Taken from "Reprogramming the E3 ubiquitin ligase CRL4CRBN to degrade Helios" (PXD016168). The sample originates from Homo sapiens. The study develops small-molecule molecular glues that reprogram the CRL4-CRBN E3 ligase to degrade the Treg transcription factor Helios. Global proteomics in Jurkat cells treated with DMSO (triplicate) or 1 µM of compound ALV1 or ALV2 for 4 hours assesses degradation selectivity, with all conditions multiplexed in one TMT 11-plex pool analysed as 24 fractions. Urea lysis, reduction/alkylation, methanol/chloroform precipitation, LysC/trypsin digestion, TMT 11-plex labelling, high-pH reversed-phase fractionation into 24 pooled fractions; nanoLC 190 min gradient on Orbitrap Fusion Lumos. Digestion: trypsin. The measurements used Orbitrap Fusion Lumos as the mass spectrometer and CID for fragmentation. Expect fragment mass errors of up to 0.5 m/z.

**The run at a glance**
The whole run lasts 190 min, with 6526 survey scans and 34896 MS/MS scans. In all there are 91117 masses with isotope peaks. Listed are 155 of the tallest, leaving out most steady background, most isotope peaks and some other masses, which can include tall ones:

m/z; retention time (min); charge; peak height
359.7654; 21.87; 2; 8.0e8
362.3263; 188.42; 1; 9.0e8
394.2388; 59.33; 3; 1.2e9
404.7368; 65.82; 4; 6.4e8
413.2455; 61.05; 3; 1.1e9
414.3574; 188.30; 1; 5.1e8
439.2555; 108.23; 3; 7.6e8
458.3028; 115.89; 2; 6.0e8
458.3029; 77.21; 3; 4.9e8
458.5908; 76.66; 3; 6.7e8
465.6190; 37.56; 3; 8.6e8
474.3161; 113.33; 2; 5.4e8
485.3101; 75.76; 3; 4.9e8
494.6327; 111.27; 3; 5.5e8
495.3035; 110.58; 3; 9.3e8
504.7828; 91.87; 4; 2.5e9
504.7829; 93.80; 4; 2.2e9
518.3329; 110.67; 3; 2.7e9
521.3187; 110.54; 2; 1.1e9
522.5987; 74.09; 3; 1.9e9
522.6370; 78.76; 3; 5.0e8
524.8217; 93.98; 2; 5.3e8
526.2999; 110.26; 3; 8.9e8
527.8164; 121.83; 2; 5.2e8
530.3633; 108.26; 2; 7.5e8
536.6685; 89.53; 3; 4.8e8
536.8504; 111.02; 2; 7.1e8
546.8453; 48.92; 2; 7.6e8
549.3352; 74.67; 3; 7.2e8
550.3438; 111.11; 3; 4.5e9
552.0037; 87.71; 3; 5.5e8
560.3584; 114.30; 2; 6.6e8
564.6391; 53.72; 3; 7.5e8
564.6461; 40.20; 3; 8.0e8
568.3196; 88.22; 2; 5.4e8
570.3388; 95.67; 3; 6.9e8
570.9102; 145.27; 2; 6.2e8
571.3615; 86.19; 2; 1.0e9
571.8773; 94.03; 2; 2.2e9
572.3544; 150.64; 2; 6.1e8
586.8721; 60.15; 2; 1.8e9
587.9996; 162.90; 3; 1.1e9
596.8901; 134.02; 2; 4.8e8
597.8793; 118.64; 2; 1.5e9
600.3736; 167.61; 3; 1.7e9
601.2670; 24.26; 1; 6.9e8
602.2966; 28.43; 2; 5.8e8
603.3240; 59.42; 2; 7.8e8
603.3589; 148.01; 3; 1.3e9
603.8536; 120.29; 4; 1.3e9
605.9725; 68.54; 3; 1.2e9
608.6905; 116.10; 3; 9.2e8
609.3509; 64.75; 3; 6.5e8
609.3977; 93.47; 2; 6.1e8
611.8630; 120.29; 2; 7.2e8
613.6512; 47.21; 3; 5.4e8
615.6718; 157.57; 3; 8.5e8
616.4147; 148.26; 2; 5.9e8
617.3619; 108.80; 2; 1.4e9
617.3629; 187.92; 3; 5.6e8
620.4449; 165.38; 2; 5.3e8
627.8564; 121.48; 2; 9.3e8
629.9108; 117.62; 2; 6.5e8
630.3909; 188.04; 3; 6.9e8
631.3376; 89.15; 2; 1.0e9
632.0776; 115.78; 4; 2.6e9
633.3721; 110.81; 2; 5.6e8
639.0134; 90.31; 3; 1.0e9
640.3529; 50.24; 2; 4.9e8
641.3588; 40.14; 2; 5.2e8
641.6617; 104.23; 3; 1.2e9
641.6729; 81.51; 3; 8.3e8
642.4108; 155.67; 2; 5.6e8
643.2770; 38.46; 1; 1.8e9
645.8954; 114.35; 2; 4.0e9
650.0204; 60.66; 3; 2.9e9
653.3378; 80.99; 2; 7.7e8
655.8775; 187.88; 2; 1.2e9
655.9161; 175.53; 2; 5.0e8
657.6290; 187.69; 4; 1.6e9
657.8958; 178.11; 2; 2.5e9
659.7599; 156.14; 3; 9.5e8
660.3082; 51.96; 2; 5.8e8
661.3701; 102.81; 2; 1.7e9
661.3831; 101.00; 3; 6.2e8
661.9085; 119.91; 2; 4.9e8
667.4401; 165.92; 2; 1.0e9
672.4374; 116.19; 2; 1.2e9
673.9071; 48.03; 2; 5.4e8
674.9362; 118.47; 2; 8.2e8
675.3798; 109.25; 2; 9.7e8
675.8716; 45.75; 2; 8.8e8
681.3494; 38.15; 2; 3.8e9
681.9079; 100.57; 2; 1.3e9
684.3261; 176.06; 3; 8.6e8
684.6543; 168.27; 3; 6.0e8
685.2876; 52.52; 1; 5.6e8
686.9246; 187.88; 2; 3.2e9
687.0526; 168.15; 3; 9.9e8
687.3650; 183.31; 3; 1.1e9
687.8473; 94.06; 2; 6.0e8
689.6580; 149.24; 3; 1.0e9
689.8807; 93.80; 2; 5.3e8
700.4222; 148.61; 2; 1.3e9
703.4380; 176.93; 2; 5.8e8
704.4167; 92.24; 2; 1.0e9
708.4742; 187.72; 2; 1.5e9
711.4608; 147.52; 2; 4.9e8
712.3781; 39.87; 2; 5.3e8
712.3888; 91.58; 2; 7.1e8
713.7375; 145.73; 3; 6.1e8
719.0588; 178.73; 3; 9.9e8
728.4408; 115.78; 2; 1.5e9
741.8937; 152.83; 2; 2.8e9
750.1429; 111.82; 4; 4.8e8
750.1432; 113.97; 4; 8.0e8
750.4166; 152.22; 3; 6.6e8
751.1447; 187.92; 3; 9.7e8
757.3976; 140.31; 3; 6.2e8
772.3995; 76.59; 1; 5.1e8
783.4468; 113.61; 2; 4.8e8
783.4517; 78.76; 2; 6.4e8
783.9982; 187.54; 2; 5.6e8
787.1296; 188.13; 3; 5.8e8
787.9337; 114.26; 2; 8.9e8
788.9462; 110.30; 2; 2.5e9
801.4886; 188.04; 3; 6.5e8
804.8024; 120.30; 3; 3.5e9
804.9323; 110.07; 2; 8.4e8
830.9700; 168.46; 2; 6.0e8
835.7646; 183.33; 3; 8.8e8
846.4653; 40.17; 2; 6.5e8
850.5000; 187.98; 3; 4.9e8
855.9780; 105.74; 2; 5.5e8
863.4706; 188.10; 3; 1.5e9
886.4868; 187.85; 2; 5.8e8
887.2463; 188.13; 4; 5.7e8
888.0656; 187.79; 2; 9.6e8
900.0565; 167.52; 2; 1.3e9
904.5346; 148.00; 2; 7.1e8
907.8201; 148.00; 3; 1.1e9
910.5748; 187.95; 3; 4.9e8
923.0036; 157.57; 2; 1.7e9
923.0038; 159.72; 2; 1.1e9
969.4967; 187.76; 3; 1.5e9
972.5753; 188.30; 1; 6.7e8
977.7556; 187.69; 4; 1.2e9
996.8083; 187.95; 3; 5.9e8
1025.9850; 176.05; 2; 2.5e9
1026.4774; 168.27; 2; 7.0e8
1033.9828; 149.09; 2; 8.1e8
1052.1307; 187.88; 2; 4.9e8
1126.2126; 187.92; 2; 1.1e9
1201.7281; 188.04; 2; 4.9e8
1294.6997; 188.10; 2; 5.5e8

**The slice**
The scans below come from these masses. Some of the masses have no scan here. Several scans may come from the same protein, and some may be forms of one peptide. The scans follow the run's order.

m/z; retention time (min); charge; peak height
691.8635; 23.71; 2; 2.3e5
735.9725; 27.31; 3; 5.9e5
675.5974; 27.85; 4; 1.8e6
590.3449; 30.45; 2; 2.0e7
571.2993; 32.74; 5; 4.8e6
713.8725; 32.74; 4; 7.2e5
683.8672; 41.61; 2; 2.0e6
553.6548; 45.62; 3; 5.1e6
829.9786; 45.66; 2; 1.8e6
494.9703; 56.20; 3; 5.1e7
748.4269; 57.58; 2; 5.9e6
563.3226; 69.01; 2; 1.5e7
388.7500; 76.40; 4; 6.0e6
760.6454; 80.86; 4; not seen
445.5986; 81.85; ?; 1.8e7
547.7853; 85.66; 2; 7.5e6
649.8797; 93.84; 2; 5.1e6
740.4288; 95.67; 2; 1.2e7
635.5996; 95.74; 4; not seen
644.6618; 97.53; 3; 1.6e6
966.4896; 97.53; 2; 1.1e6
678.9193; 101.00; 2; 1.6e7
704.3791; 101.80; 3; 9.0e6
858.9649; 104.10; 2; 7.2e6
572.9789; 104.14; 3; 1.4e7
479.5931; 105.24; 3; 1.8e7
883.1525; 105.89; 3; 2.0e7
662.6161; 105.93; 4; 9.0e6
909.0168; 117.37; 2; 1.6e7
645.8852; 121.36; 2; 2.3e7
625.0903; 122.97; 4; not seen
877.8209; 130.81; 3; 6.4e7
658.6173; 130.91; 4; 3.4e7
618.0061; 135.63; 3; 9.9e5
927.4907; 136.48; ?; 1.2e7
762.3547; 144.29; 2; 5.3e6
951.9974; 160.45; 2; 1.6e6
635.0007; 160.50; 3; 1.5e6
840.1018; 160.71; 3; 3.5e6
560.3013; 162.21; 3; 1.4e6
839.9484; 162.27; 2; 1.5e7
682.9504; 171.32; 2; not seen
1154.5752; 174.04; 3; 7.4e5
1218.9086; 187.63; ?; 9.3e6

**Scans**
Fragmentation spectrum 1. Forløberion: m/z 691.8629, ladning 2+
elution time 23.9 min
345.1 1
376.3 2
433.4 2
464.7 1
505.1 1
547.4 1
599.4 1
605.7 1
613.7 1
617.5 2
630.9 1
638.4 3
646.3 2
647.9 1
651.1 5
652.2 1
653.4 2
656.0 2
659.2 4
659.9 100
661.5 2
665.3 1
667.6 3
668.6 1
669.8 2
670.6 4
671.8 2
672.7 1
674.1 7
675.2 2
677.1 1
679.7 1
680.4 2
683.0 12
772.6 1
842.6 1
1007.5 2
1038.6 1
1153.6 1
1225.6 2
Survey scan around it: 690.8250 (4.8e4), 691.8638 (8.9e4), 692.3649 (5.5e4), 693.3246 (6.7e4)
Peak labels: 376.3 is y1+, 683.0 is p-H2O++
Assignment: [+229.1629]-DC[+57.0215]M[+15.9949]LANGK[+229.1629] (0.90)

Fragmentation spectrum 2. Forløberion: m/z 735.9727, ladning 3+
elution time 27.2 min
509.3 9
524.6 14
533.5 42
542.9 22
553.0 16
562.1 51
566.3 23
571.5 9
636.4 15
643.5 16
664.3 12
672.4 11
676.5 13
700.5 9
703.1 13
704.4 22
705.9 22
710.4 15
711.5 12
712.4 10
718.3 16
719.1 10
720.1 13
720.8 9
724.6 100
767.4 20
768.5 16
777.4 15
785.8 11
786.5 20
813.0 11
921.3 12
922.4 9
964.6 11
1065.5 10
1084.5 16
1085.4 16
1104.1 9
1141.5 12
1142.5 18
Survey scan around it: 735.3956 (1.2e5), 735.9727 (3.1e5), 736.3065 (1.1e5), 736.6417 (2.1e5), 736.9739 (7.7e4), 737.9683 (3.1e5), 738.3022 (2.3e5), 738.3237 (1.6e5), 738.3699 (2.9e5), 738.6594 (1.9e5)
Peak labels: nothing assigned
Assignment: no peptide assigned

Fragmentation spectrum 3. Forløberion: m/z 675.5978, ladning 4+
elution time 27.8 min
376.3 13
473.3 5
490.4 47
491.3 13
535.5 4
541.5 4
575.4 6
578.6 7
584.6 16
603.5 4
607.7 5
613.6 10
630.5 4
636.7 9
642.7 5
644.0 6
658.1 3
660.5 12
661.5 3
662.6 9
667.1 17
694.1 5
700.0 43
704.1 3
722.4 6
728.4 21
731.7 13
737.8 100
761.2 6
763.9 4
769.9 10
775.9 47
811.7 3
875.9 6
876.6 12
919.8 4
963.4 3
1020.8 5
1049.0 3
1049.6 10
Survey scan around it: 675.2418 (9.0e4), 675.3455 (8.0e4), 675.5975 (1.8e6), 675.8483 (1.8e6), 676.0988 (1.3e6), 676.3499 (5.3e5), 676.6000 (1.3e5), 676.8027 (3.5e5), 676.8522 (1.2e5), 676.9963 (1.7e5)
Peak labels: 376.3 is y1+, 490.4 is y2+, 603.5 is y3+, 575.4 is b8++, 704.1 is b11++, 761.2 is b12++, 811.7 is b13++, 875.9 is b14++, 584.6 is b14+++, 613.6 is b15+++, 1020.8 is b17++, 700.0 is b18+++, 737.8 is b19+++, 473.3 is y2-NH3+, 660.5 is y4+ or b10++, 775.9 is y13++ or b20+++, 491.3 is y2+ isotope
Assignment: [+229.1629]-ETPHRPSDGLSNTESSDGLNK[+229.1629] (0.99)

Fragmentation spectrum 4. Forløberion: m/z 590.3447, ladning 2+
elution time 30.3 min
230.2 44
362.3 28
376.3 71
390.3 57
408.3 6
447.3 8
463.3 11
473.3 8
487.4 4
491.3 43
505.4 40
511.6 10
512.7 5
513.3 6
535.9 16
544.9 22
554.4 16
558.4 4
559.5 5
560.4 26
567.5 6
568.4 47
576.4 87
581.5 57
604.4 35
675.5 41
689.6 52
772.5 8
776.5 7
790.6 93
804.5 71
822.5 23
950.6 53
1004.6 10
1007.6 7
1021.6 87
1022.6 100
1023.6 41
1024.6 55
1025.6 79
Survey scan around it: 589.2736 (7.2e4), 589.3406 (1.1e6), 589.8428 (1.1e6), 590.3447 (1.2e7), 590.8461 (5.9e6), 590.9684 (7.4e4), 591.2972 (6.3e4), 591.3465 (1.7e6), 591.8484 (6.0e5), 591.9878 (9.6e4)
Peak labels: 376.3 is y1+, 505.4 is y2+, 576.4 is y3+, 675.5 is y4+, 604.4 is b4+, 804.5 is b6+, 558.4 is y3-H2O+, 559.5 is y3-NH3+, 776.5 is a6+, 581.5 is p-H2O++
Assignment: [+229.1629]-M[+15.9949]GAVAEK[+229.1629] (0.95)

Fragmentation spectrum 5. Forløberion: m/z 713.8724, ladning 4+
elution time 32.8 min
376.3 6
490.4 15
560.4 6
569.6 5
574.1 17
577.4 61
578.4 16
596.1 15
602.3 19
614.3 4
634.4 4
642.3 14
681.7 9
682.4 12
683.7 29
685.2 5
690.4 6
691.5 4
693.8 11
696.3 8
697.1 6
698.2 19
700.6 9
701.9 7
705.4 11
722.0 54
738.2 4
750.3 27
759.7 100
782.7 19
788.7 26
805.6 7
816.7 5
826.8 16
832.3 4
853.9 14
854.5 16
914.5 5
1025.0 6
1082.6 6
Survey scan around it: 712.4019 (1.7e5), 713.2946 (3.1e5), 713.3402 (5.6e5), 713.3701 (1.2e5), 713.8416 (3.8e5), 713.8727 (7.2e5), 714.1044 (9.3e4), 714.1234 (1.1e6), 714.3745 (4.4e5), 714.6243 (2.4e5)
Peak labels: 376.3 is y1+, 490.4 is y2+, 577.4 is y3+, 690.4 is y4+, 805.6 is y5+, 574.1 is y8++, 832.3 is y13++, 750.3 is y16+++, 596.1 is b6++, 701.9 is b8++, 853.9 is b11++, 683.7 is b14+++, 722.0 is b15+++, 759.7 is b16+++, 788.7 is b17+++, 826.8 is b18+++, 560.4 is y3-NH3+, 602.3 is y9++ or b12+++, 578.4 is y3+ isotope
Assignment: [+229.1629]-HTHIDK[+229.1629]PDC[+57.0215]SGPPM[+15.9949]DISNK[+229.1629] (0.99)

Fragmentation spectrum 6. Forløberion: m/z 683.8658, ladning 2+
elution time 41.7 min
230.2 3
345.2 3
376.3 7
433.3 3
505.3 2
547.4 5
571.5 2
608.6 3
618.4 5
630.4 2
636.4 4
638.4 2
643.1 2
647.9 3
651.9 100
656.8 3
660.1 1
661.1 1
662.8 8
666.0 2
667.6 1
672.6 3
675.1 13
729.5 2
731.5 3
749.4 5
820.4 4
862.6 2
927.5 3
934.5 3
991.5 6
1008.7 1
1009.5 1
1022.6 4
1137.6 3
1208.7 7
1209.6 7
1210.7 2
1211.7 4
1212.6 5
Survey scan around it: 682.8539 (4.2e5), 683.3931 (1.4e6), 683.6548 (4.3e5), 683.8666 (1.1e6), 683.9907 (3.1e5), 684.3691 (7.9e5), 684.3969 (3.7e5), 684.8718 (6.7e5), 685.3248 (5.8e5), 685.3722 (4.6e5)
Peak labels: 376.3 is y1+, 433.3 is y2+, 547.4 is y3+, 618.4 is y4+, 731.5 is y5+, 862.6 is y6+, 1022.6 is y7+, 345.2 is b1+, 505.3 is b2+, 636.4 is b3+, 749.4 is b4+, 820.4 is b5+, 934.5 is b6+, 991.5 is b7+, 675.1 is p-H2O++
Assignment: [+229.1629]-DC[+57.0215]MLANGK[+229.1629] (0.99)

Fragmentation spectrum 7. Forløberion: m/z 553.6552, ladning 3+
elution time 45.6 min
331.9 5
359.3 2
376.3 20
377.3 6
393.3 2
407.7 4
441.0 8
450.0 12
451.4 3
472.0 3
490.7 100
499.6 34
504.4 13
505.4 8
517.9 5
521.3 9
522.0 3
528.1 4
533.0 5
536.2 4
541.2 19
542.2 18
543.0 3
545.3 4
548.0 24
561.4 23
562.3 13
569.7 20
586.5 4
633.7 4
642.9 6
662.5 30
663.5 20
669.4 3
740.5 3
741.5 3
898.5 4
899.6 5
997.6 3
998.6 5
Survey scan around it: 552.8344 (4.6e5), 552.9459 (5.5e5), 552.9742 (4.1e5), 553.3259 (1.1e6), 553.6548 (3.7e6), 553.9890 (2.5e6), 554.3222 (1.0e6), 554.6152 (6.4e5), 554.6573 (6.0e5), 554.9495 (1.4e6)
Peak labels: 376.3 is y1+, 504.4 is y2+, 561.4 is y3+, 662.5 is y4+, 545.3 is y9++, 669.4 is b5+, 740.5 is b6+, 898.5 is b8+, 450.0 is b8++, 997.6 is b9+, 499.6 is b9++, 359.3 is y1-NH3+, 490.7 is b9-H2O++, 548.0 is p-H2O+++, 377.3 is y1+ isotope
Assignment: [+229.1629]-GPGEVAGTVTGQK[+229.1629] (0.99)

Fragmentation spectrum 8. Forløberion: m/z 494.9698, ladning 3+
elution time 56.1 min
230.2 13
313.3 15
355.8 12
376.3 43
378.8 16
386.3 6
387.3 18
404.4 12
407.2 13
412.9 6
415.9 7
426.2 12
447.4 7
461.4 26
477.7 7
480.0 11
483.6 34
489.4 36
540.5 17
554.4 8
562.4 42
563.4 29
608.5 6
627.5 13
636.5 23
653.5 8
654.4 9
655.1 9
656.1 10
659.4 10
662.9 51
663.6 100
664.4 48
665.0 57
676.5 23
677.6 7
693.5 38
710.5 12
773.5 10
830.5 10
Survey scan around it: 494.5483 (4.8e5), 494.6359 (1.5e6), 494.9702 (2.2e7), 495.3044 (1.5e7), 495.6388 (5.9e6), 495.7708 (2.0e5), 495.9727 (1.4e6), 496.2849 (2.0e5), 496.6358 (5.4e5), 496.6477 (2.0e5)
Peak labels: 376.3 is y1+, 562.4 is y2+, 676.5 is y3+, 773.5 is y4+, 387.3 is y4++, 830.5 is y5+, 415.9 is y5++, 386.3 is b1+, 653.5 is b4+, 710.5 is b5+, 355.8 is b5++, 404.4 is b6++, 461.4 is b7++, 554.4 is b8++, 659.4 is y3-NH3+, 426.2 is b2-NH3+, 636.5 is b4-NH3+, 540.5 is b3+ or y8-H2O++, 489.4 is p-H2O+++, 677.6 is y3+ isotope
Assignment: [+229.1629]-RGPLGPNWK[+229.1629] (0.99)

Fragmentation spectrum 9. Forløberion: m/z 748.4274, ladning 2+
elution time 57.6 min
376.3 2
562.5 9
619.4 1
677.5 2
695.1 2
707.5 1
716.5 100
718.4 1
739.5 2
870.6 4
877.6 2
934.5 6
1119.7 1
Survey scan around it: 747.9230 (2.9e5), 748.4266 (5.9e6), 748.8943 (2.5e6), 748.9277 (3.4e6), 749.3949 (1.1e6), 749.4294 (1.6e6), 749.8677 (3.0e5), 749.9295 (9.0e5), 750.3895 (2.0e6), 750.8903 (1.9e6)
Peak labels: 376.3 is y1+, 562.5 is y3+, 677.5 is y4+, 877.6 is y6+, 1119.7 is y8+, 619.4 is b3+, 934.5 is b6+, 739.5 is p-H2O++
Assignment: [+229.1629]-M[+15.9949]LETVDSVK[+229.1629] (0.90)

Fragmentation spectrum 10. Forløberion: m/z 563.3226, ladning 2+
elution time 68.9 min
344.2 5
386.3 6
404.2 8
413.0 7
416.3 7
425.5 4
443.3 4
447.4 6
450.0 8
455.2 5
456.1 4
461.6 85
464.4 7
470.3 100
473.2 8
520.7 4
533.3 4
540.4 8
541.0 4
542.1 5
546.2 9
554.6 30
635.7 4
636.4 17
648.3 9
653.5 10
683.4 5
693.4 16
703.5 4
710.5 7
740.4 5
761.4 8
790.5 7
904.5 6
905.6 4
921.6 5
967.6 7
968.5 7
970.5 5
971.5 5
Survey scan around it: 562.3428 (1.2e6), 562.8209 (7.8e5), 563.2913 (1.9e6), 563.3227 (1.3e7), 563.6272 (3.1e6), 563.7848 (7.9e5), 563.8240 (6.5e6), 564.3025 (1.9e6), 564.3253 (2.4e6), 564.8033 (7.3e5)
Against scan 8, the neutral mass is about 357.26 Da lighter. The peaks in common include that scan's b1+, b4+, b5+ and b7++. Shifted by that mass: that scan's y4+ to 416.3 (y3+ here), y5+ to 473.2 (y4+ here).
Peak labels: 416.3 is y3+, 473.2 is y4+, 683.4 is y6+, 740.4 is y7+, 386.3 is b1+, 443.3 is b2+, 540.4 is b3+, 653.5 is b4+, 710.5 is b5+, 921.6 is b7+, 461.6 is b7++, 455.2 is y4-H2O+, 425.5 is b2-H2O+, 636.4 is b4-NH3+, 693.4 is b5-NH3+, 790.5 is b6-NH3+, 904.5 is b7-NH3+, 554.6 is p-H2O++
Assignment: [+229.1629]-RGPLGPNW (0.99)

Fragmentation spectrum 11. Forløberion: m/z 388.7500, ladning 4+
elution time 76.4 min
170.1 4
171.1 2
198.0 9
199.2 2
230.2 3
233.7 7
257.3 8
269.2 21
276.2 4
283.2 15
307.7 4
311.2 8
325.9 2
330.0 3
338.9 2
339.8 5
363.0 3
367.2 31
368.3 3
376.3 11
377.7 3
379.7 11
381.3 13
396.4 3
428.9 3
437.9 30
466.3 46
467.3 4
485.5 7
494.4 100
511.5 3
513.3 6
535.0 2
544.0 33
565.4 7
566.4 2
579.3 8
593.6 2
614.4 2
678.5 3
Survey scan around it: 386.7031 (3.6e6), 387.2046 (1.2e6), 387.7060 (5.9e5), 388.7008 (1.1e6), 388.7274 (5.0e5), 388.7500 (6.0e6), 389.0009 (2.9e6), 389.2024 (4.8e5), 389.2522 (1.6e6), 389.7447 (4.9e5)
Peak labels: 376.3 is y1+, 513.3 is y2+, 257.3 is y2++, 614.4 is y3+, 307.7 is y3++, 381.3 is y4++, 437.9 is y5++, 494.4 is y6++, 544.0 is y7++, 593.6 is y8++, 367.2 is b1+, 466.3 is b2+, 233.7 is b2++, 565.4 is b3+, 283.2 is b3++, 678.5 is b4+, 339.8 is b4++, 396.4 is b5++, 368.3 is b1+ isotope, 467.3 is b2+ isotope, 566.4 is b3+ isotope
Assignment: [+229.1629]-HVVILFTHK[+229.1629] (0.99)

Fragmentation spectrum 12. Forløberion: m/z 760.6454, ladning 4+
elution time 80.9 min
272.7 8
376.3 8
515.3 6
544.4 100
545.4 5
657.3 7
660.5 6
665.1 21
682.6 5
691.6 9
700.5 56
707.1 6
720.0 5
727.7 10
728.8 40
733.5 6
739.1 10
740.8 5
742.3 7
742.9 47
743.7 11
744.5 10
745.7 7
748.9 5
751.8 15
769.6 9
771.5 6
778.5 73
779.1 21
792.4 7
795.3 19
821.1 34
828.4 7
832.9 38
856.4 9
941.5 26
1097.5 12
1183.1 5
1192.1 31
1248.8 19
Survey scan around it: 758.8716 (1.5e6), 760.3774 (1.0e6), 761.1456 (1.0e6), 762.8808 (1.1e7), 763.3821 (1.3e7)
Peak labels: 376.3 is y1+, 544.4 is y3+, 272.7 is y3++, 657.3 is y4+, 742.9 is y13++, 792.4 is y14++, 821.1 is y15++, 856.4 is y16++, 665.1 is b14++, 700.5 is b15++, 778.5 is b17++, 1192.1 is b26++, 1248.8 is b27++, 691.6 is b15-H2O++, 720.0 is b16-H2O++, 769.6 is b17-H2O++, 1183.1 is b26-H2O++, 728.8 is b16++ or y5+, 545.4 is y3+ isotope
Assignment: HAPSPEPAVQGTGVAGVPEESGDAAAIPAK[+229.1629] (0.90)

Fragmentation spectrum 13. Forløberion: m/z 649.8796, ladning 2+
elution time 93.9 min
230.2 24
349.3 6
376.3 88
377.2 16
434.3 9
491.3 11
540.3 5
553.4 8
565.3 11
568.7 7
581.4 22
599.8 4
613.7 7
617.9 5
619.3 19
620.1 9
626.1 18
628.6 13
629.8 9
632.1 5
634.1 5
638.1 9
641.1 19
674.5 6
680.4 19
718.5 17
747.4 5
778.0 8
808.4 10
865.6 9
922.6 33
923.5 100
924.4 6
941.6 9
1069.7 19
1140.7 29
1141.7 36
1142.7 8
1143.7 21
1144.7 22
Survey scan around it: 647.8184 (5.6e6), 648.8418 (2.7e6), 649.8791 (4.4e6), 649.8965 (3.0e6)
Peak labels: 376.3 is y1+, 491.3 is y2+, 619.3 is y3+, 718.5 is y4+, 865.6 is y5+, 922.6 is y6+, 377.2 is b1+, 434.3 is b2+, 581.4 is b3+, 680.4 is b4+, 808.4 is b5+, 923.5 is b6+, 349.3 is a1+, 553.4 is a3+, 641.1 is p-H2O++, 924.4 is b6+ isotope
Assignment: [+229.1629]-FGFVQDK[+229.1629] (0.99)

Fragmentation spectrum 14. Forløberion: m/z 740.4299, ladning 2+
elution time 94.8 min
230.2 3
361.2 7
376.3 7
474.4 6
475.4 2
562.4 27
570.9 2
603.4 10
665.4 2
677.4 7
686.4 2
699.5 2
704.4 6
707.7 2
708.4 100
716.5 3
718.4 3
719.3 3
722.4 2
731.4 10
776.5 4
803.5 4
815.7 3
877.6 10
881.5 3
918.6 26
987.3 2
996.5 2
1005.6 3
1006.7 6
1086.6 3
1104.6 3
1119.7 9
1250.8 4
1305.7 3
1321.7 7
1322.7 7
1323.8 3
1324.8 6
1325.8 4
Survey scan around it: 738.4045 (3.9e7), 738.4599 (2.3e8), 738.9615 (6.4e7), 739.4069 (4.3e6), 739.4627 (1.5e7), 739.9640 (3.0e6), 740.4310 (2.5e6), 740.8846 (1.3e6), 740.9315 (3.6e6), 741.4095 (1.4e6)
Against scan 9, the neutral mass is about 16.00 Da lighter. Recurring here: that scan's y1+, y3+, y4+, y6+ and y8+. Moved by the same mass: that scan's b3+ to 603.4, b6+ to 918.6.
Peak labels: 376.3 is y1+, 475.4 is y2+, 562.4 is y3+, 677.4 is y4+, 776.5 is y5+, 877.6 is y6+, 1006.7 is y7+, 1119.7 is y8+, 361.2 is b1+, 474.4 is b2+, 603.4 is b3+, 704.4 is b4+, 803.5 is b5+, 918.6 is b6+, 1005.6 is b7+, 1104.6 is b8+, 686.4 is b4-H2O+, 1086.6 is b8-H2O+, 731.4 is p-H2O++
Assignment: [+229.1629]-MLETVDSVK[+229.1629] (0.99)

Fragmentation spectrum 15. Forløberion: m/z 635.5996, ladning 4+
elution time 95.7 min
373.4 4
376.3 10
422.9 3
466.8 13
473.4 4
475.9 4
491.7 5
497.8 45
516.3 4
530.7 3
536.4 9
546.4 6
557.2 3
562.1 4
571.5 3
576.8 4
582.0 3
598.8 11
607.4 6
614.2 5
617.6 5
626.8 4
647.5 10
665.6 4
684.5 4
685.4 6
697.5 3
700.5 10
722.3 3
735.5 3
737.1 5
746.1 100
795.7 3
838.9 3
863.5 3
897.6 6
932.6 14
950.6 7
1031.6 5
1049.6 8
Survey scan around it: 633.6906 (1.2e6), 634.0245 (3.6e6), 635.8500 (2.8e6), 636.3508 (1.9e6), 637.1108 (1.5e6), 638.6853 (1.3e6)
Peak labels: 376.3 is y1+, 546.4 is y3+, 647.5 is y4+, 582.0 is y9++, 617.6 is y10++, 697.5 is y11++, 746.1 is y12++, 497.8 is y12+++, 795.7 is y13++, 571.5 is b3+, 700.5 is b4+, 863.5 is b5+, 950.6 is b6+, 897.6 is b14++, 598.8 is b14+++, 932.6 is b6-H2O+, 1031.6 is b7-H2O+, 1049.6 is b7+ or y17++
Assignment: [+229.1629]-VLEEYSVPC[+57.0215]AHAAHVTGLK[+229.1629] (0.99)

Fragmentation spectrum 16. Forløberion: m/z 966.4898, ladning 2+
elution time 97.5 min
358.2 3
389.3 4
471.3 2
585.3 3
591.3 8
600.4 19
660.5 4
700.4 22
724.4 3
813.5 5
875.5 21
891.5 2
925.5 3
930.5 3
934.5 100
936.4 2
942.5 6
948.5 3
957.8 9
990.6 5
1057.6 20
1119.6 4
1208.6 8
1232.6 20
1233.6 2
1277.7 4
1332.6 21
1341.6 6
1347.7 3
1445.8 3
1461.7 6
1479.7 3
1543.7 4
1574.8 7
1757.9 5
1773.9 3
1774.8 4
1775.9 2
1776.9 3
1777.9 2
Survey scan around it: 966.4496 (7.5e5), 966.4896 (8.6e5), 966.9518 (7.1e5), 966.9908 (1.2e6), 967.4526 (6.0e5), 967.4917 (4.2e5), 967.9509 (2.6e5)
Peak labels: 600.4 is y5+, 875.5 is y7+, 990.6 is y8+, 1119.6 is y9+, 1232.6 is y10+, 1347.7 is y11+, 1461.7 is y12+, 1574.8 is y13+, 358.2 is b1+, 471.3 is b2+, 585.3 is b3+, 700.4 is b4+, 813.5 is b5+, 942.5 is b6+, 1057.6 is b7+, 1332.6 is b9+, 1445.8 is b10+, 1757.9 is b13+, 925.5 is b6-NH3+, 957.8 is p-H2O++, 1233.6 is y10+ isotope
Assignment: [+229.1629]-QLNDIEDC[+57.0215]DLNVVR (0.99)

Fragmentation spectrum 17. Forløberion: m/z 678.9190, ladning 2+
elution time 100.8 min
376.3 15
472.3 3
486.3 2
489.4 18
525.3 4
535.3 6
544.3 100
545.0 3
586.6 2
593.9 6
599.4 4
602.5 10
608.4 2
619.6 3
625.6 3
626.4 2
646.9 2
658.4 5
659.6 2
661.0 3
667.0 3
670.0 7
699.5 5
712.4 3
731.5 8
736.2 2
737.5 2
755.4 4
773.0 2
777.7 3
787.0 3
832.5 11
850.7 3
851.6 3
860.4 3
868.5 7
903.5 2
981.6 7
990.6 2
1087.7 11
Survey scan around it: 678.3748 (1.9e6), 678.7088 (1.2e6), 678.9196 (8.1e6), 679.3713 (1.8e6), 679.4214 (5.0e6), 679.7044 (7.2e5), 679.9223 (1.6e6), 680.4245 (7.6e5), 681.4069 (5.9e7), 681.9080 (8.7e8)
Peak labels: 376.3 is y1+, 489.4 is y2+, 602.5 is y3+, 731.5 is y4+, 832.5 is y5+, 903.5 is y6+, 990.6 is y7+, 1087.7 is y8+, 544.3 is y8++, 593.9 is y9++, 525.3 is b6+, 626.4 is b7+, 755.4 is b8+, 868.5 is b9+, 981.6 is b10+, 472.3 is y2-NH3+, 608.4 is b7-H2O+, 737.5 is b8-H2O+, 670.0 is p-H2O++
Assignment: IGVPSATEIIK[+229.1629] (0.99)

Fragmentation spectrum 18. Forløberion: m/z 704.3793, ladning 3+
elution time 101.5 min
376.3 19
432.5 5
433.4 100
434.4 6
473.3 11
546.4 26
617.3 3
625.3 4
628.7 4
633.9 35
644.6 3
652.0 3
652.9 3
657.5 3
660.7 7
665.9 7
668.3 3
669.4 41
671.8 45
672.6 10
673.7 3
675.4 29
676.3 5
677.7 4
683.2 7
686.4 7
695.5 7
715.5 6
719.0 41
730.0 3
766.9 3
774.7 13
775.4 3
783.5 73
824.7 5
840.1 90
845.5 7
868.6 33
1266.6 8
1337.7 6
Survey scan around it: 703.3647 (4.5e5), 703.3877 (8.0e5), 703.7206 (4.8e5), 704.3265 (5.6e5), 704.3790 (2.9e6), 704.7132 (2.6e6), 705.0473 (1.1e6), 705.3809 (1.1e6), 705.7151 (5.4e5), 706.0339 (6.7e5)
Peak labels: nothing assigned
Assignment: unknown

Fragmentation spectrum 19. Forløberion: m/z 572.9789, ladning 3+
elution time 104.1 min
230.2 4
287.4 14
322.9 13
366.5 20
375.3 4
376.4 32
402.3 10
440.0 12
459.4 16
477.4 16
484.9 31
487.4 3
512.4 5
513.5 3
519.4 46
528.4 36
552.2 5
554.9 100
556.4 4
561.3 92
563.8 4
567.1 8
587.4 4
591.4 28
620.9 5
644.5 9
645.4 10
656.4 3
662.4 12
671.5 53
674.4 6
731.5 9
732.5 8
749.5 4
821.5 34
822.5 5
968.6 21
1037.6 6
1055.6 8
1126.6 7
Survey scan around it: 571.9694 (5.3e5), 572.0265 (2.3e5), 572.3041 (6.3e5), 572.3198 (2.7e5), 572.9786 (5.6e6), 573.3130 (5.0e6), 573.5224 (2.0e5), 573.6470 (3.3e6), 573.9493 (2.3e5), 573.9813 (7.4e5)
Peak labels: 376.4 is y1+, 477.4 is y2+, 591.4 is y3+, 662.4 is y4+, 749.5 is y5+, 375.3 is y5++, 587.4 is b3+, 674.4 is b4+, 821.5 is b5+, 968.6 is b6+, 484.9 is b6++, 1055.6 is b7+, 528.4 is b7++, 1126.6 is b8+, 563.8 is b8++, 620.9 is b9++, 671.5 is b10++, 459.4 is y2-H2O+, 644.5 is y4-H2O+, 645.4 is y4-NH3+, 731.5 is y5-H2O+, 366.5 is y5-H2O++, 440.0 is y6-H2O++, 656.4 is b4-H2O+, 402.3 is b5-H2O++, 1037.6 is b7-H2O+, 519.4 is b7-H2O++, 554.9 is b8-H2O++, 567.1 is p-H2O+++, 822.5 is b5+ isotope
Assignment: [+229.1629]-EEVSFFSANTK[+229.1629] (0.99)

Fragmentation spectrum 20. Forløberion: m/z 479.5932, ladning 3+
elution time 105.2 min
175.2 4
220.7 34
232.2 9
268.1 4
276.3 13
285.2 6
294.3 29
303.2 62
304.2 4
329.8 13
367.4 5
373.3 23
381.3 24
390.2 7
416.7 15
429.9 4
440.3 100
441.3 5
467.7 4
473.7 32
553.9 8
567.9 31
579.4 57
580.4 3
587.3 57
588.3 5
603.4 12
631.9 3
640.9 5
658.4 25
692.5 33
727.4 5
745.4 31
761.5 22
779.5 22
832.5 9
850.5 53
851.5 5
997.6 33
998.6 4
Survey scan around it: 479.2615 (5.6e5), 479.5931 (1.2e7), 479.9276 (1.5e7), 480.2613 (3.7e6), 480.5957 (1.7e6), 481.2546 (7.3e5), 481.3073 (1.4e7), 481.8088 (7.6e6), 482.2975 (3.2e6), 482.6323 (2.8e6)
Peak labels: 175.2 is y1+, 232.2 is y2+, 303.2 is y3+, 440.3 is y4+, 587.3 is y5+, 294.3 is y5++, 658.4 is y6+, 329.8 is y6++, 745.4 is y7+, 373.3 is y7++, 429.9 is y8++, 579.4 is b2+, 692.5 is b3+, 779.5 is b4+, 850.5 is b5+, 997.6 is b6+, 567.9 is b7++, 603.4 is b8++, 631.9 is b9++, 727.4 is y7-H2O+, 761.5 is b4-H2O+, 832.5 is b5-H2O+, 416.7 is b5-H2O++, 473.7 is p-H2O+++, 441.3 is y4+ isotope, 580.4 is b2+ isotope, 588.3 is y5+ isotope, 851.5 is b5+ isotope, 998.6 is b6+ isotope
Assignment: [+229.1629]-WYLSAFHAGR (0.99)

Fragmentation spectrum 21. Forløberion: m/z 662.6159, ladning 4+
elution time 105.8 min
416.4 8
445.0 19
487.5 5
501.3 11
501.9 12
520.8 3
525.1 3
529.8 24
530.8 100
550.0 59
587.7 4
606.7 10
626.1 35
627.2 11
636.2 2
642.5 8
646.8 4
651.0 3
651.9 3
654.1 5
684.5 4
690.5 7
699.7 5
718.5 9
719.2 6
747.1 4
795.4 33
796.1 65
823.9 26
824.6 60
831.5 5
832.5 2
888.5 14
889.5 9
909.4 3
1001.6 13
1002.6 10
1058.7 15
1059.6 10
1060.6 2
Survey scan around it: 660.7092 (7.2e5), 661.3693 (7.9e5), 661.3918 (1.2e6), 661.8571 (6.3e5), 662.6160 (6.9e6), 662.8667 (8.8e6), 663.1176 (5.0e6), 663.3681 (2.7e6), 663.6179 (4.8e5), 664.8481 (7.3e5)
Peak labels: 626.1 is y9++, 718.5 is y11++, 747.1 is y12++, 795.4 is y13++, 530.8 is y13+++, 823.9 is y14++, 550.0 is y14+++, 909.4 is y16++, 684.5 is b6+, 831.5 is b7+, 888.5 is b8+, 445.0 is b8++, 1001.6 is b9+, 1058.7 is b10+, 529.8 is b10++, 699.7 is b14++, 606.7 is y16+++ or b12++, 832.5 is b7+ isotope, 889.5 is b8+ isotope, 1002.6 is b9+ isotope, 1059.6 is b10+ isotope
Assignment: [+229.1629]-GLGGIGM[+15.9949]GLGPGGQPIDANHLNK[+229.1629] (0.90)

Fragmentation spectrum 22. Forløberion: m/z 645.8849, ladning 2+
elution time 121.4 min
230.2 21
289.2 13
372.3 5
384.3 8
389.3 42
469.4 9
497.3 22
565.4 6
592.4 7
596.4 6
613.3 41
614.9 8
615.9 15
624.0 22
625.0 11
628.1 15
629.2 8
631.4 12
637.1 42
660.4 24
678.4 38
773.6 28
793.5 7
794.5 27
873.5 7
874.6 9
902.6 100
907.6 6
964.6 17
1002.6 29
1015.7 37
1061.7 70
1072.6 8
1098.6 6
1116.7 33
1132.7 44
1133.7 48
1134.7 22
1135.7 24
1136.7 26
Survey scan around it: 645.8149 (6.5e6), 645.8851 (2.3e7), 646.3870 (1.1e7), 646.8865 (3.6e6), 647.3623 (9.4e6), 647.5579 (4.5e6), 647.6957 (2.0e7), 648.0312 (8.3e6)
Peak labels: 389.3 is y3+, 631.4 is y5+, 794.5 is y6+, 907.6 is y7+, 964.6 is y8+, 384.3 is b2+, 497.3 is b3+, 660.4 is b4+, 773.6 is b5+, 902.6 is b6+, 1015.7 is b7+, 1116.7 is b8+, 372.3 is y3-NH3+, 1098.6 is b8-H2O+, 469.4 is a3+, 637.1 is p-H2O++
Assignment: [+229.1629]-PGLYLELTR (0.99)

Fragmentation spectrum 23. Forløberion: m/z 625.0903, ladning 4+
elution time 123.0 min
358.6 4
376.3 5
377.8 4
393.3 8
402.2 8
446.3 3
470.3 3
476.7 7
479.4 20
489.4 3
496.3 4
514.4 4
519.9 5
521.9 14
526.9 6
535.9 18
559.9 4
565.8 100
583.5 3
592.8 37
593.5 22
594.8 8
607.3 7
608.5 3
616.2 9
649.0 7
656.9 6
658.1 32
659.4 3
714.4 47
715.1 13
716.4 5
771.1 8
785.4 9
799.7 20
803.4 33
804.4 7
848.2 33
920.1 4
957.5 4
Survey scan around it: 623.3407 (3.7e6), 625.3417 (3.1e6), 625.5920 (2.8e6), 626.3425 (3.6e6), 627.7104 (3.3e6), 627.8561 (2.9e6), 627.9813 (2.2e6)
Peak labels: 376.3 is y1+, 489.4 is y2+, 377.8 is y4++, 446.3 is y5++, 519.9 is y6++, 658.1 is y8++, 714.4 is y9++, 771.1 is y10++, 799.7 is y11++, 848.2 is y12++, 565.8 is y12+++, 594.8 is y13+++, 920.1 is y14++, 496.3 is b2+, 659.4 is b3+, 716.4 is b4+, 803.4 is b5+, 402.2 is b5++, 957.5 is b7+, 479.4 is b7++, 535.9 is b8++, 592.8 is b9++, 656.9 is b10++, 785.4 is b5-H2O+, 393.3 is b5-H2O++, 804.4 is b5+ isotope
Assignment: [+229.1629]-HEYGSPGILEFFHHQLK[+229.1629] (0.99)

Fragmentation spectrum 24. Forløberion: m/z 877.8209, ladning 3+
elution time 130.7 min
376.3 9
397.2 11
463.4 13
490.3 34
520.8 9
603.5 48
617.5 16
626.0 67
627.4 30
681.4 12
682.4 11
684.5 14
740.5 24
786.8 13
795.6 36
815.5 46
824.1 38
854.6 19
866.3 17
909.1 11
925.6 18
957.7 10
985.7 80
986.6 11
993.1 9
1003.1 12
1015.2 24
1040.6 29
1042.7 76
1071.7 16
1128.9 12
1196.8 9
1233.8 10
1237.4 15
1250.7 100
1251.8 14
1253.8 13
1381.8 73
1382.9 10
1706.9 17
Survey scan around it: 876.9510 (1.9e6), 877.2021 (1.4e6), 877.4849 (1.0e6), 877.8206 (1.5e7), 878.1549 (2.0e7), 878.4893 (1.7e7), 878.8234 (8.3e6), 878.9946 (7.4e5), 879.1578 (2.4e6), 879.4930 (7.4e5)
Against scan 21, this peptide measures about 15.99 Da lighter. Recurring here: that scan's b6+, y9++, y13++, y14++ and y16++. Shifted by that mass: scan 21's b7+ to 815.5, b9+ to 985.7, b10+ to 1042.7.
Peak labels: 376.3 is y1+, 490.3 is y2+, 603.5 is y3+, 740.5 is y4+, 854.6 is y5+, 925.6 is y6+, 463.4 is y6++, 1040.6 is y7+, 520.8 is y7++, 1250.7 is y9+, 626.0 is y9++, 795.6 is y13++, 824.1 is y14++, 909.1 is y16++, 1003.1 is y18++, 684.5 is b6+, 815.5 is b7+, 985.7 is b9+, 1042.7 is b10+, 1196.8 is b12+, 1253.8 is b13+, 1381.8 is b14+, 1706.9 is b17+, 1015.2 is b20++, 1071.7 is b21++, 1128.9 is b22++, 1233.8 is y9-NH3+, 957.7 is a9+, 627.4 is b5+ or b13++, 986.6 is b9+ isotope, 1251.8 is y9+ isotope, 1382.9 is b14+ isotope
Assignment: [+229.1629]-GLGGIGMGLGPGGQPIDANHLNK[+229.1629] (0.99)

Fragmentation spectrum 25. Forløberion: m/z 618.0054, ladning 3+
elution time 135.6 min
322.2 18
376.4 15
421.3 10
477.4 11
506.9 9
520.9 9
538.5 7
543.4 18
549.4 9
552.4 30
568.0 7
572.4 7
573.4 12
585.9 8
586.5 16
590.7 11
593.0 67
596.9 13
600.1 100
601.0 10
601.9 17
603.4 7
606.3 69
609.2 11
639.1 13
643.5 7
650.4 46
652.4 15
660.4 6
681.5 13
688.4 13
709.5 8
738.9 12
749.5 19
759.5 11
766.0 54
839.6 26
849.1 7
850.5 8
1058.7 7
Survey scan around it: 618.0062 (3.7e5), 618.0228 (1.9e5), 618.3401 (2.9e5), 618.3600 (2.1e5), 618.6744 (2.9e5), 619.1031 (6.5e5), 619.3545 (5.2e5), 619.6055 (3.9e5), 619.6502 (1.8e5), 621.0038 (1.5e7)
Peak labels: 322.2 is y2+, 421.3 is y3+, 549.4 is y4+, 650.4 is y5+, 749.5 is y6+, 850.5 is y7+, 596.9 is y10++, 573.4 is b3+, 660.4 is b4+, 759.5 is b5+, 552.4 is b8++, 601.9 is b9++, 652.4 is b10++, 766.0 is b12++, 839.6 is b13++, 538.5 is y9-H2O++, 543.4 is b8-H2O++, 593.0 is b9-H2O++, 643.5 is b10-H2O++
Assignment: [+229.1629]-ETISVDQTVTQVFR (0.99)

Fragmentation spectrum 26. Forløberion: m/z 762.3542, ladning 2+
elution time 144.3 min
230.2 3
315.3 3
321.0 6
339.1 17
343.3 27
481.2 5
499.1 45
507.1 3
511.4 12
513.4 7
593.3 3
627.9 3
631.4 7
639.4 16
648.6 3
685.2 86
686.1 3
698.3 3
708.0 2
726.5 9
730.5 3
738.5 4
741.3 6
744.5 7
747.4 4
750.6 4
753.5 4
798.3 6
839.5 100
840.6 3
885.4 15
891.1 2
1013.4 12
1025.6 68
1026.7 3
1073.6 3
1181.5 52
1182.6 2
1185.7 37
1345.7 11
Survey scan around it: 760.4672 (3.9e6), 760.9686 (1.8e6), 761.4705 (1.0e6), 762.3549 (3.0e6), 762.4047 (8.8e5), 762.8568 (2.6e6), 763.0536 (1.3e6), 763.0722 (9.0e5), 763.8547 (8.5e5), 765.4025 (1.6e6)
Peak labels: 339.1 is y2+, 499.1 is y3+, 685.2 is y4+, 798.3 is y5+, 885.4 is y6+, 1013.4 is y7+, 1181.5 is y9+, 343.3 is b1+, 511.4 is b3+, 639.4 is b4+, 726.5 is b5+, 839.5 is b6+, 1025.6 is b7+, 1185.7 is b8+, 1345.7 is b9+, 321.0 is y2-H2O+, 481.2 is y3-H2O+, 315.3 is a1+, 753.5 is p-H2O++, 686.1 is y4+ isotope, 840.6 is b6+ isotope, 1026.7 is b7+ isotope, 1182.6 is y9+ isotope
Assignment: [+229.1629]-LPAQSIWC[+57.0215]C[+57.0215]C[+57.0215] (0.99)

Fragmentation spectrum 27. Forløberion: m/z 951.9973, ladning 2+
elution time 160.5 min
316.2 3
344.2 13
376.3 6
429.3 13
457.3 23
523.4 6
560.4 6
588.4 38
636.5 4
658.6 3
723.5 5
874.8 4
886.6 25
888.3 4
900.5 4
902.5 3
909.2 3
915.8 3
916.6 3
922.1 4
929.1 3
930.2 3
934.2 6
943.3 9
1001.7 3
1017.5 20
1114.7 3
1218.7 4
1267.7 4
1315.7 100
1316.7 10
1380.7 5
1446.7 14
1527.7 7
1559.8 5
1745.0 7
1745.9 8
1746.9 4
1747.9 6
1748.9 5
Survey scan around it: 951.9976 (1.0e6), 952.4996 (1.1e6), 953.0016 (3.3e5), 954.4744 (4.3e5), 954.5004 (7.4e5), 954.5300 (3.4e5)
Peak labels: 376.3 is y1+, 523.4 is y2+, 636.5 is y3+, 723.5 is y4+, 886.6 is y5+, 1001.7 is y6+, 1218.7 is y8+, 1315.7 is y9+, 658.6 is y9++, 1446.7 is y10+, 1559.8 is y11+, 344.2 is b1+, 457.3 is b2+, 588.4 is b3+, 902.5 is b6+, 1017.5 is b7+, 1267.7 is b9+, 1380.7 is b10+, 1527.7 is b11+, 316.2 is a1+, 429.3 is a2+, 560.4 is a3+, 943.3 is p-H2O++, 1316.7 is y9+ isotope
Assignment: [+229.1629]-NLMPGC[+57.0215]DYSLFK[+229.1629] (0.99)

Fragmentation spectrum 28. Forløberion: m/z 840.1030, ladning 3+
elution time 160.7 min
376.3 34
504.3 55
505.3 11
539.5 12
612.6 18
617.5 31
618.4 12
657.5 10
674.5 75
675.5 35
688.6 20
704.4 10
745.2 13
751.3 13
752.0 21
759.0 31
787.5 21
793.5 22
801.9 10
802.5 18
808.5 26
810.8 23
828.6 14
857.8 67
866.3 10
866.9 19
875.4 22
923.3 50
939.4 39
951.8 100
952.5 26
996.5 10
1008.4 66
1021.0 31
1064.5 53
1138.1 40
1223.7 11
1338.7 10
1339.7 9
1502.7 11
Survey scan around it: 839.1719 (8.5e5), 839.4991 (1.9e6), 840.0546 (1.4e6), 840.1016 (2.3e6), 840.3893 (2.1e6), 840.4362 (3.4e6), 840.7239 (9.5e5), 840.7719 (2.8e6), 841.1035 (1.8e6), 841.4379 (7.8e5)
Peak labels: 376.3 is y1+, 504.3 is y2+, 617.5 is y3+, 674.5 is y4+, 787.5 is y5+, 704.4 is b5+, 996.5 is b7+, 1223.7 is b9+, 612.6 is b9++, 1338.7 is b10+, 751.3 is b11++, 801.9 is b12++, 866.3 is b13++, 923.3 is b14++, 951.8 is b15++, 1008.4 is b16++, 657.5 is y4-NH3+, 505.3 is y2+ isotope, 618.4 is y3+ isotope, 675.5 is y4+ isotope, 1339.7 is b10+ isotope
Assignment: [+229.1629]-GSC[+57.0215]GLEYNLDYTELGLQK[+229.1629] (0.99)

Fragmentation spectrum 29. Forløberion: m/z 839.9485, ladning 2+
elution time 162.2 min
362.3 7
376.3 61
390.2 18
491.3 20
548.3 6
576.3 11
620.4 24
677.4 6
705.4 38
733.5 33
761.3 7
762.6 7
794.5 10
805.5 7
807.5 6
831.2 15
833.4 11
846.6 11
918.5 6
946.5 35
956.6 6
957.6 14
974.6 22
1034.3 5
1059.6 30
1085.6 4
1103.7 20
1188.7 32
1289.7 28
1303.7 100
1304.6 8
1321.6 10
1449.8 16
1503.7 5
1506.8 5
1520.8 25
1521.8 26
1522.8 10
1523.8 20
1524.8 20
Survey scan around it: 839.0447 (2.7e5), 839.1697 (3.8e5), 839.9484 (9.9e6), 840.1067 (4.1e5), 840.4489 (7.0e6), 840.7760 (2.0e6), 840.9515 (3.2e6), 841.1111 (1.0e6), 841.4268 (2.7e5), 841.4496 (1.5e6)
Peak labels: 376.3 is y1+, 491.3 is y2+, 620.4 is y3+, 733.5 is y4+, 846.6 is y5+, 974.6 is y6+, 1103.7 is y7+, 1289.7 is y8+, 390.2 is b1+, 576.3 is b2+, 705.4 is b3+, 833.4 is b4+, 946.5 is b5+, 1059.6 is b6+, 1188.7 is b7+, 1303.7 is b8+, 956.6 is y6-H2O+, 957.6 is y6-NH3+, 1085.6 is y7-H2O+, 362.3 is a1+, 548.3 is a2+, 677.4 is a3+, 805.5 is a4+, 918.5 is a5+, 831.2 is p-H2O++, 1304.6 is b8+ isotope
Assignment: [+229.1629]-C[+57.0215]WEQLLEDK[+229.1629] (0.99)

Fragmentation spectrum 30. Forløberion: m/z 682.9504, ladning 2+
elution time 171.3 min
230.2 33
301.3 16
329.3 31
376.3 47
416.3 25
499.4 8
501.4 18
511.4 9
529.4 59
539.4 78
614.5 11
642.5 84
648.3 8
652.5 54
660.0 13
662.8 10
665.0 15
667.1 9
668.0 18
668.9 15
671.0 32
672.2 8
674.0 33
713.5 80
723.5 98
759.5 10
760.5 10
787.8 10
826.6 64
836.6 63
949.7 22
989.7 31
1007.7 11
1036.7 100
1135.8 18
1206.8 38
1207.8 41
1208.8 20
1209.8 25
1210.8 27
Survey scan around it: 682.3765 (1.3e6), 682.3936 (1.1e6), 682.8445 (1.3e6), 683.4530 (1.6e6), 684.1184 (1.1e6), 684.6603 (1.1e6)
Peak labels: 376.3 is y1+, 539.4 is y2+, 652.5 is y3+, 723.5 is y4+, 836.6 is y5+, 949.7 is y6+, 1036.7 is y7+, 329.3 is b1+, 416.3 is b2+, 529.4 is b3+, 642.5 is b4+, 713.5 is b5+, 826.6 is b6+, 989.7 is b7+, 511.4 is b3-H2O+, 301.3 is a1+, 501.4 is a3+, 614.5 is a4+, 674.0 is p-H2O++
Assignment: [+229.1629]-VSLLALYK[+229.1629] (0.99)

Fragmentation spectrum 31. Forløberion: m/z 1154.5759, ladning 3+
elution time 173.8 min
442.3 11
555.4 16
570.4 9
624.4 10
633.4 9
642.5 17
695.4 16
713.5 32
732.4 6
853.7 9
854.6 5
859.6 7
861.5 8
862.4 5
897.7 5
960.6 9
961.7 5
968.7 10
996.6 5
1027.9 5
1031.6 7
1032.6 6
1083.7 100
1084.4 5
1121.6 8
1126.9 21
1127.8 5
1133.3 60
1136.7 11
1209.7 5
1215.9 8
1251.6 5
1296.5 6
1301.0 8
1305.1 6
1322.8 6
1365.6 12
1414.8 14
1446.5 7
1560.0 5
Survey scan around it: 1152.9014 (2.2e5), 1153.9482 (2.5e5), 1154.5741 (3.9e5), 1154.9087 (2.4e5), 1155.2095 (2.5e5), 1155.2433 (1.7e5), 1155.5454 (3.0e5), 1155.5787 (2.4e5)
Peak labels: 633.4 is y6+, 732.4 is y7+, 861.5 is y8+, 960.6 is y9+, 1031.6 is y10+, 1126.9 is y21++, 1446.5 is y27++, 1560.0 is y29++, 570.4 is b3+, 853.7 is b6+, 1209.7 is b9+, 1322.8 is b10+, 1215.9 is b20++, 1301.0 is b22++, 1365.6 is b23++, 1414.8 is b24++, 854.6 is b6+ isotope, 862.4 is y8+ isotope, 961.7 is y9+ isotope
Assignment: [+229.1629]-LNIPADQVELSMGM[+15.9949]SADFQHAVEVGSTNVR isolated at M+1 (0.45); [+229.1629]-LNIPADQVELSM[+15.9949]GMSADFQHAVEVGSTNVR isolated at M+1 (0.40)
The doubt is over which residue is modified.

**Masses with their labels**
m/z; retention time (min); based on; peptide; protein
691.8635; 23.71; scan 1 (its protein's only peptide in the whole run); [+229.1629]-DC[+57.0215]M[+15.9949]LANGK[+229.1629]; DICER1 (rests on one peptide)
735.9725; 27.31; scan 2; no label; -
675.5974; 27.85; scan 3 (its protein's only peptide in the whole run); [+229.1629]-ETPHRPSDGLSNTESSDGLNK[+229.1629]; SESN1 (rests on one peptide)
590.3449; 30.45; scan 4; [+229.1629]-M[+15.9949]GAVAEK[+229.1629]; METTL3
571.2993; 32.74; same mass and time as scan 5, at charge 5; [+229.1629]-HTHIDK[+229.1629]PDC[+57.0215]SGPPM[+15.9949]DISNK[+229.1629]; TM9SF2
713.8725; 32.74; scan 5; [+229.1629]-HTHIDK[+229.1629]PDC[+57.0215]SGPPM[+15.9949]DISNK[+229.1629]; TM9SF2
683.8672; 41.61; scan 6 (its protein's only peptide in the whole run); [+229.1629]-DC[+57.0215]MLANGK[+229.1629]; DICER1 (rests on one peptide)
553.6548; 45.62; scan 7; [+229.1629]-GPGEVAGTVTGQK[+229.1629]; METTL3
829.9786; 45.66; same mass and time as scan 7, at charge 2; [+229.1629]-GPGEVAGTVTGQK[+229.1629]; METTL3
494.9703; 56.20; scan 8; [+229.1629]-RGPLGPNWK[+229.1629]; PITPNA (or a close relative)
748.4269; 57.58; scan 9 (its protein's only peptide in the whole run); [+229.1629]-M[+15.9949]LETVDSVK[+229.1629]; PLPBP (rests on one peptide)
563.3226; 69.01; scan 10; [+229.1629]-RGPLGPNW; PITPNA (or a close relative)
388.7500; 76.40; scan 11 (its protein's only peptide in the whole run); [+229.1629]-HVVILFTHK[+229.1629]; GIMAP5 (rests on one peptide)
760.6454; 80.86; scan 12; HAPSPEPAVQGTGVAGVPEESGDAAAIPAK[+229.1629]; UNG
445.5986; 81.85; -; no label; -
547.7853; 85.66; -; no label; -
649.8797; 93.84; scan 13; [+229.1629]-FGFVQDK[+229.1629]; DEPDC5
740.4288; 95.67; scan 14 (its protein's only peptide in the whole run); [+229.1629]-MLETVDSVK[+229.1629]; PLPBP (rests on one peptide)
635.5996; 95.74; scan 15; [+229.1629]-VLEEYSVPC[+57.0215]AHAAHVTGLK[+229.1629]; WDR6
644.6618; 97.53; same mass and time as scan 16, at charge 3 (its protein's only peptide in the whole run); [+229.1629]-QLNDIEDC[+57.0215]DLNVVR; REL (rests on one peptide)
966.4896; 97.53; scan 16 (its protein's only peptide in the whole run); [+229.1629]-QLNDIEDC[+57.0215]DLNVVR; REL (rests on one peptide)
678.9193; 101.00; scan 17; IGVPSATEIIK[+229.1629]; DDX21
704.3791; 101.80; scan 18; no label; -
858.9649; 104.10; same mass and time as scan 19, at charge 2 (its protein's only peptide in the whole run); [+229.1629]-EEVSFFSANTK[+229.1629]; PLCL2 (rests on one peptide)
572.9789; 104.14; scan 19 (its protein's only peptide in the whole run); [+229.1629]-EEVSFFSANTK[+229.1629]; PLCL2 (rests on one peptide)
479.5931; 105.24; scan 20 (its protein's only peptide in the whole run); [+229.1629]-WYLSAFHAGR; OSBPL9 (rests on one peptide)
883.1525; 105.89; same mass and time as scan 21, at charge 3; [+229.1629]-GLGGIGM[+15.9949]GLGPGGQPIDANHLNK[+229.1629]; HNRNPM
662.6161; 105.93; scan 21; [+229.1629]-GLGGIGM[+15.9949]GLGPGGQPIDANHLNK[+229.1629]; HNRNPM
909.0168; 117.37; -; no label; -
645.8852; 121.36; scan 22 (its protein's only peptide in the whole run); [+229.1629]-PGLYLELTR; MANEA (rests on one peptide)
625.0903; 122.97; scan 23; [+229.1629]-HEYGSPGILEFFHHQLK[+229.1629]; CYFIP2 (or a close relative)
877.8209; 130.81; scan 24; [+229.1629]-GLGGIGMGLGPGGQPIDANHLNK[+229.1629]; HNRNPM
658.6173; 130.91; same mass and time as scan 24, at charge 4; [+229.1629]-GLGGIGMGLGPGGQPIDANHLNK[+229.1629]; HNRNPM
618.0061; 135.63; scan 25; [+229.1629]-ETISVDQTVTQVFR; DEPDC5
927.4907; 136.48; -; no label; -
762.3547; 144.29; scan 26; [+229.1629]-LPAQSIWC[+57.0215]C[+57.0215]C[+57.0215]; PLAA
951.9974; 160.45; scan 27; [+229.1629]-NLMPGC[+57.0215]DYSLFK[+229.1629]; EIF4E
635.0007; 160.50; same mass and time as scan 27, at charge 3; [+229.1629]-NLMPGC[+57.0215]DYSLFK[+229.1629]; EIF4E
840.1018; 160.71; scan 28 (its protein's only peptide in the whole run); [+229.1629]-GSC[+57.0215]GLEYNLDYTELGLQK[+229.1629]; SARAF (rests on one peptide)
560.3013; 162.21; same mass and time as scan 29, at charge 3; [+229.1629]-C[+57.0215]WEQLLEDK[+229.1629]; WDR6
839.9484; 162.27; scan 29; [+229.1629]-C[+57.0215]WEQLLEDK[+229.1629]; WDR6
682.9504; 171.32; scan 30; [+229.1629]-VSLLALYK[+229.1629]; RPS23
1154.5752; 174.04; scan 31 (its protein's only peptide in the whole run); [+229.1629]-LNIPADQVELSMGM[+15.9949]SADFQHAVEVGSTNVR isolated at M+1 (site uncertain); PLPBP (rests on one peptide)
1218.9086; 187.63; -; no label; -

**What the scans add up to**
- Scans 4 and 7: 2 peptides of N(6)-adenosine-methyltransferase catalytic subunit METTL3 (METTL3, Q86U44). These scans cover residues 157-163 and 165-177 of its 580 residues.
- Scans 8 and 10: 2 peptides of Phosphatidylinositol transfer protein alpha isoform (PITPNA, Q00169). These scans cover residues 170-178 of its 270 residues. Each could also come from a close relative.
- Scans 9, 14 and 31: 2 peptides of Pyridoxal phosphate homeostasis protein (PLPBP, O94903). These scans cover residues 113-121 and 212-241 of its 275 residues.
- Scans 13 and 25: 2 peptides of GATOR1 complex protein DEPDC5 (DEPDC5, O75140). These scans cover residues 65-78 and 1480-1486 of its 1603 residues.
- Scans 15 and 29: 2 peptides of tRNA (34-2'-O)-methyltransferase regulator WDR6 (WDR6, Q9NNW5). These scans cover residues 380-388 and 1034-1052 of its 1121 residues.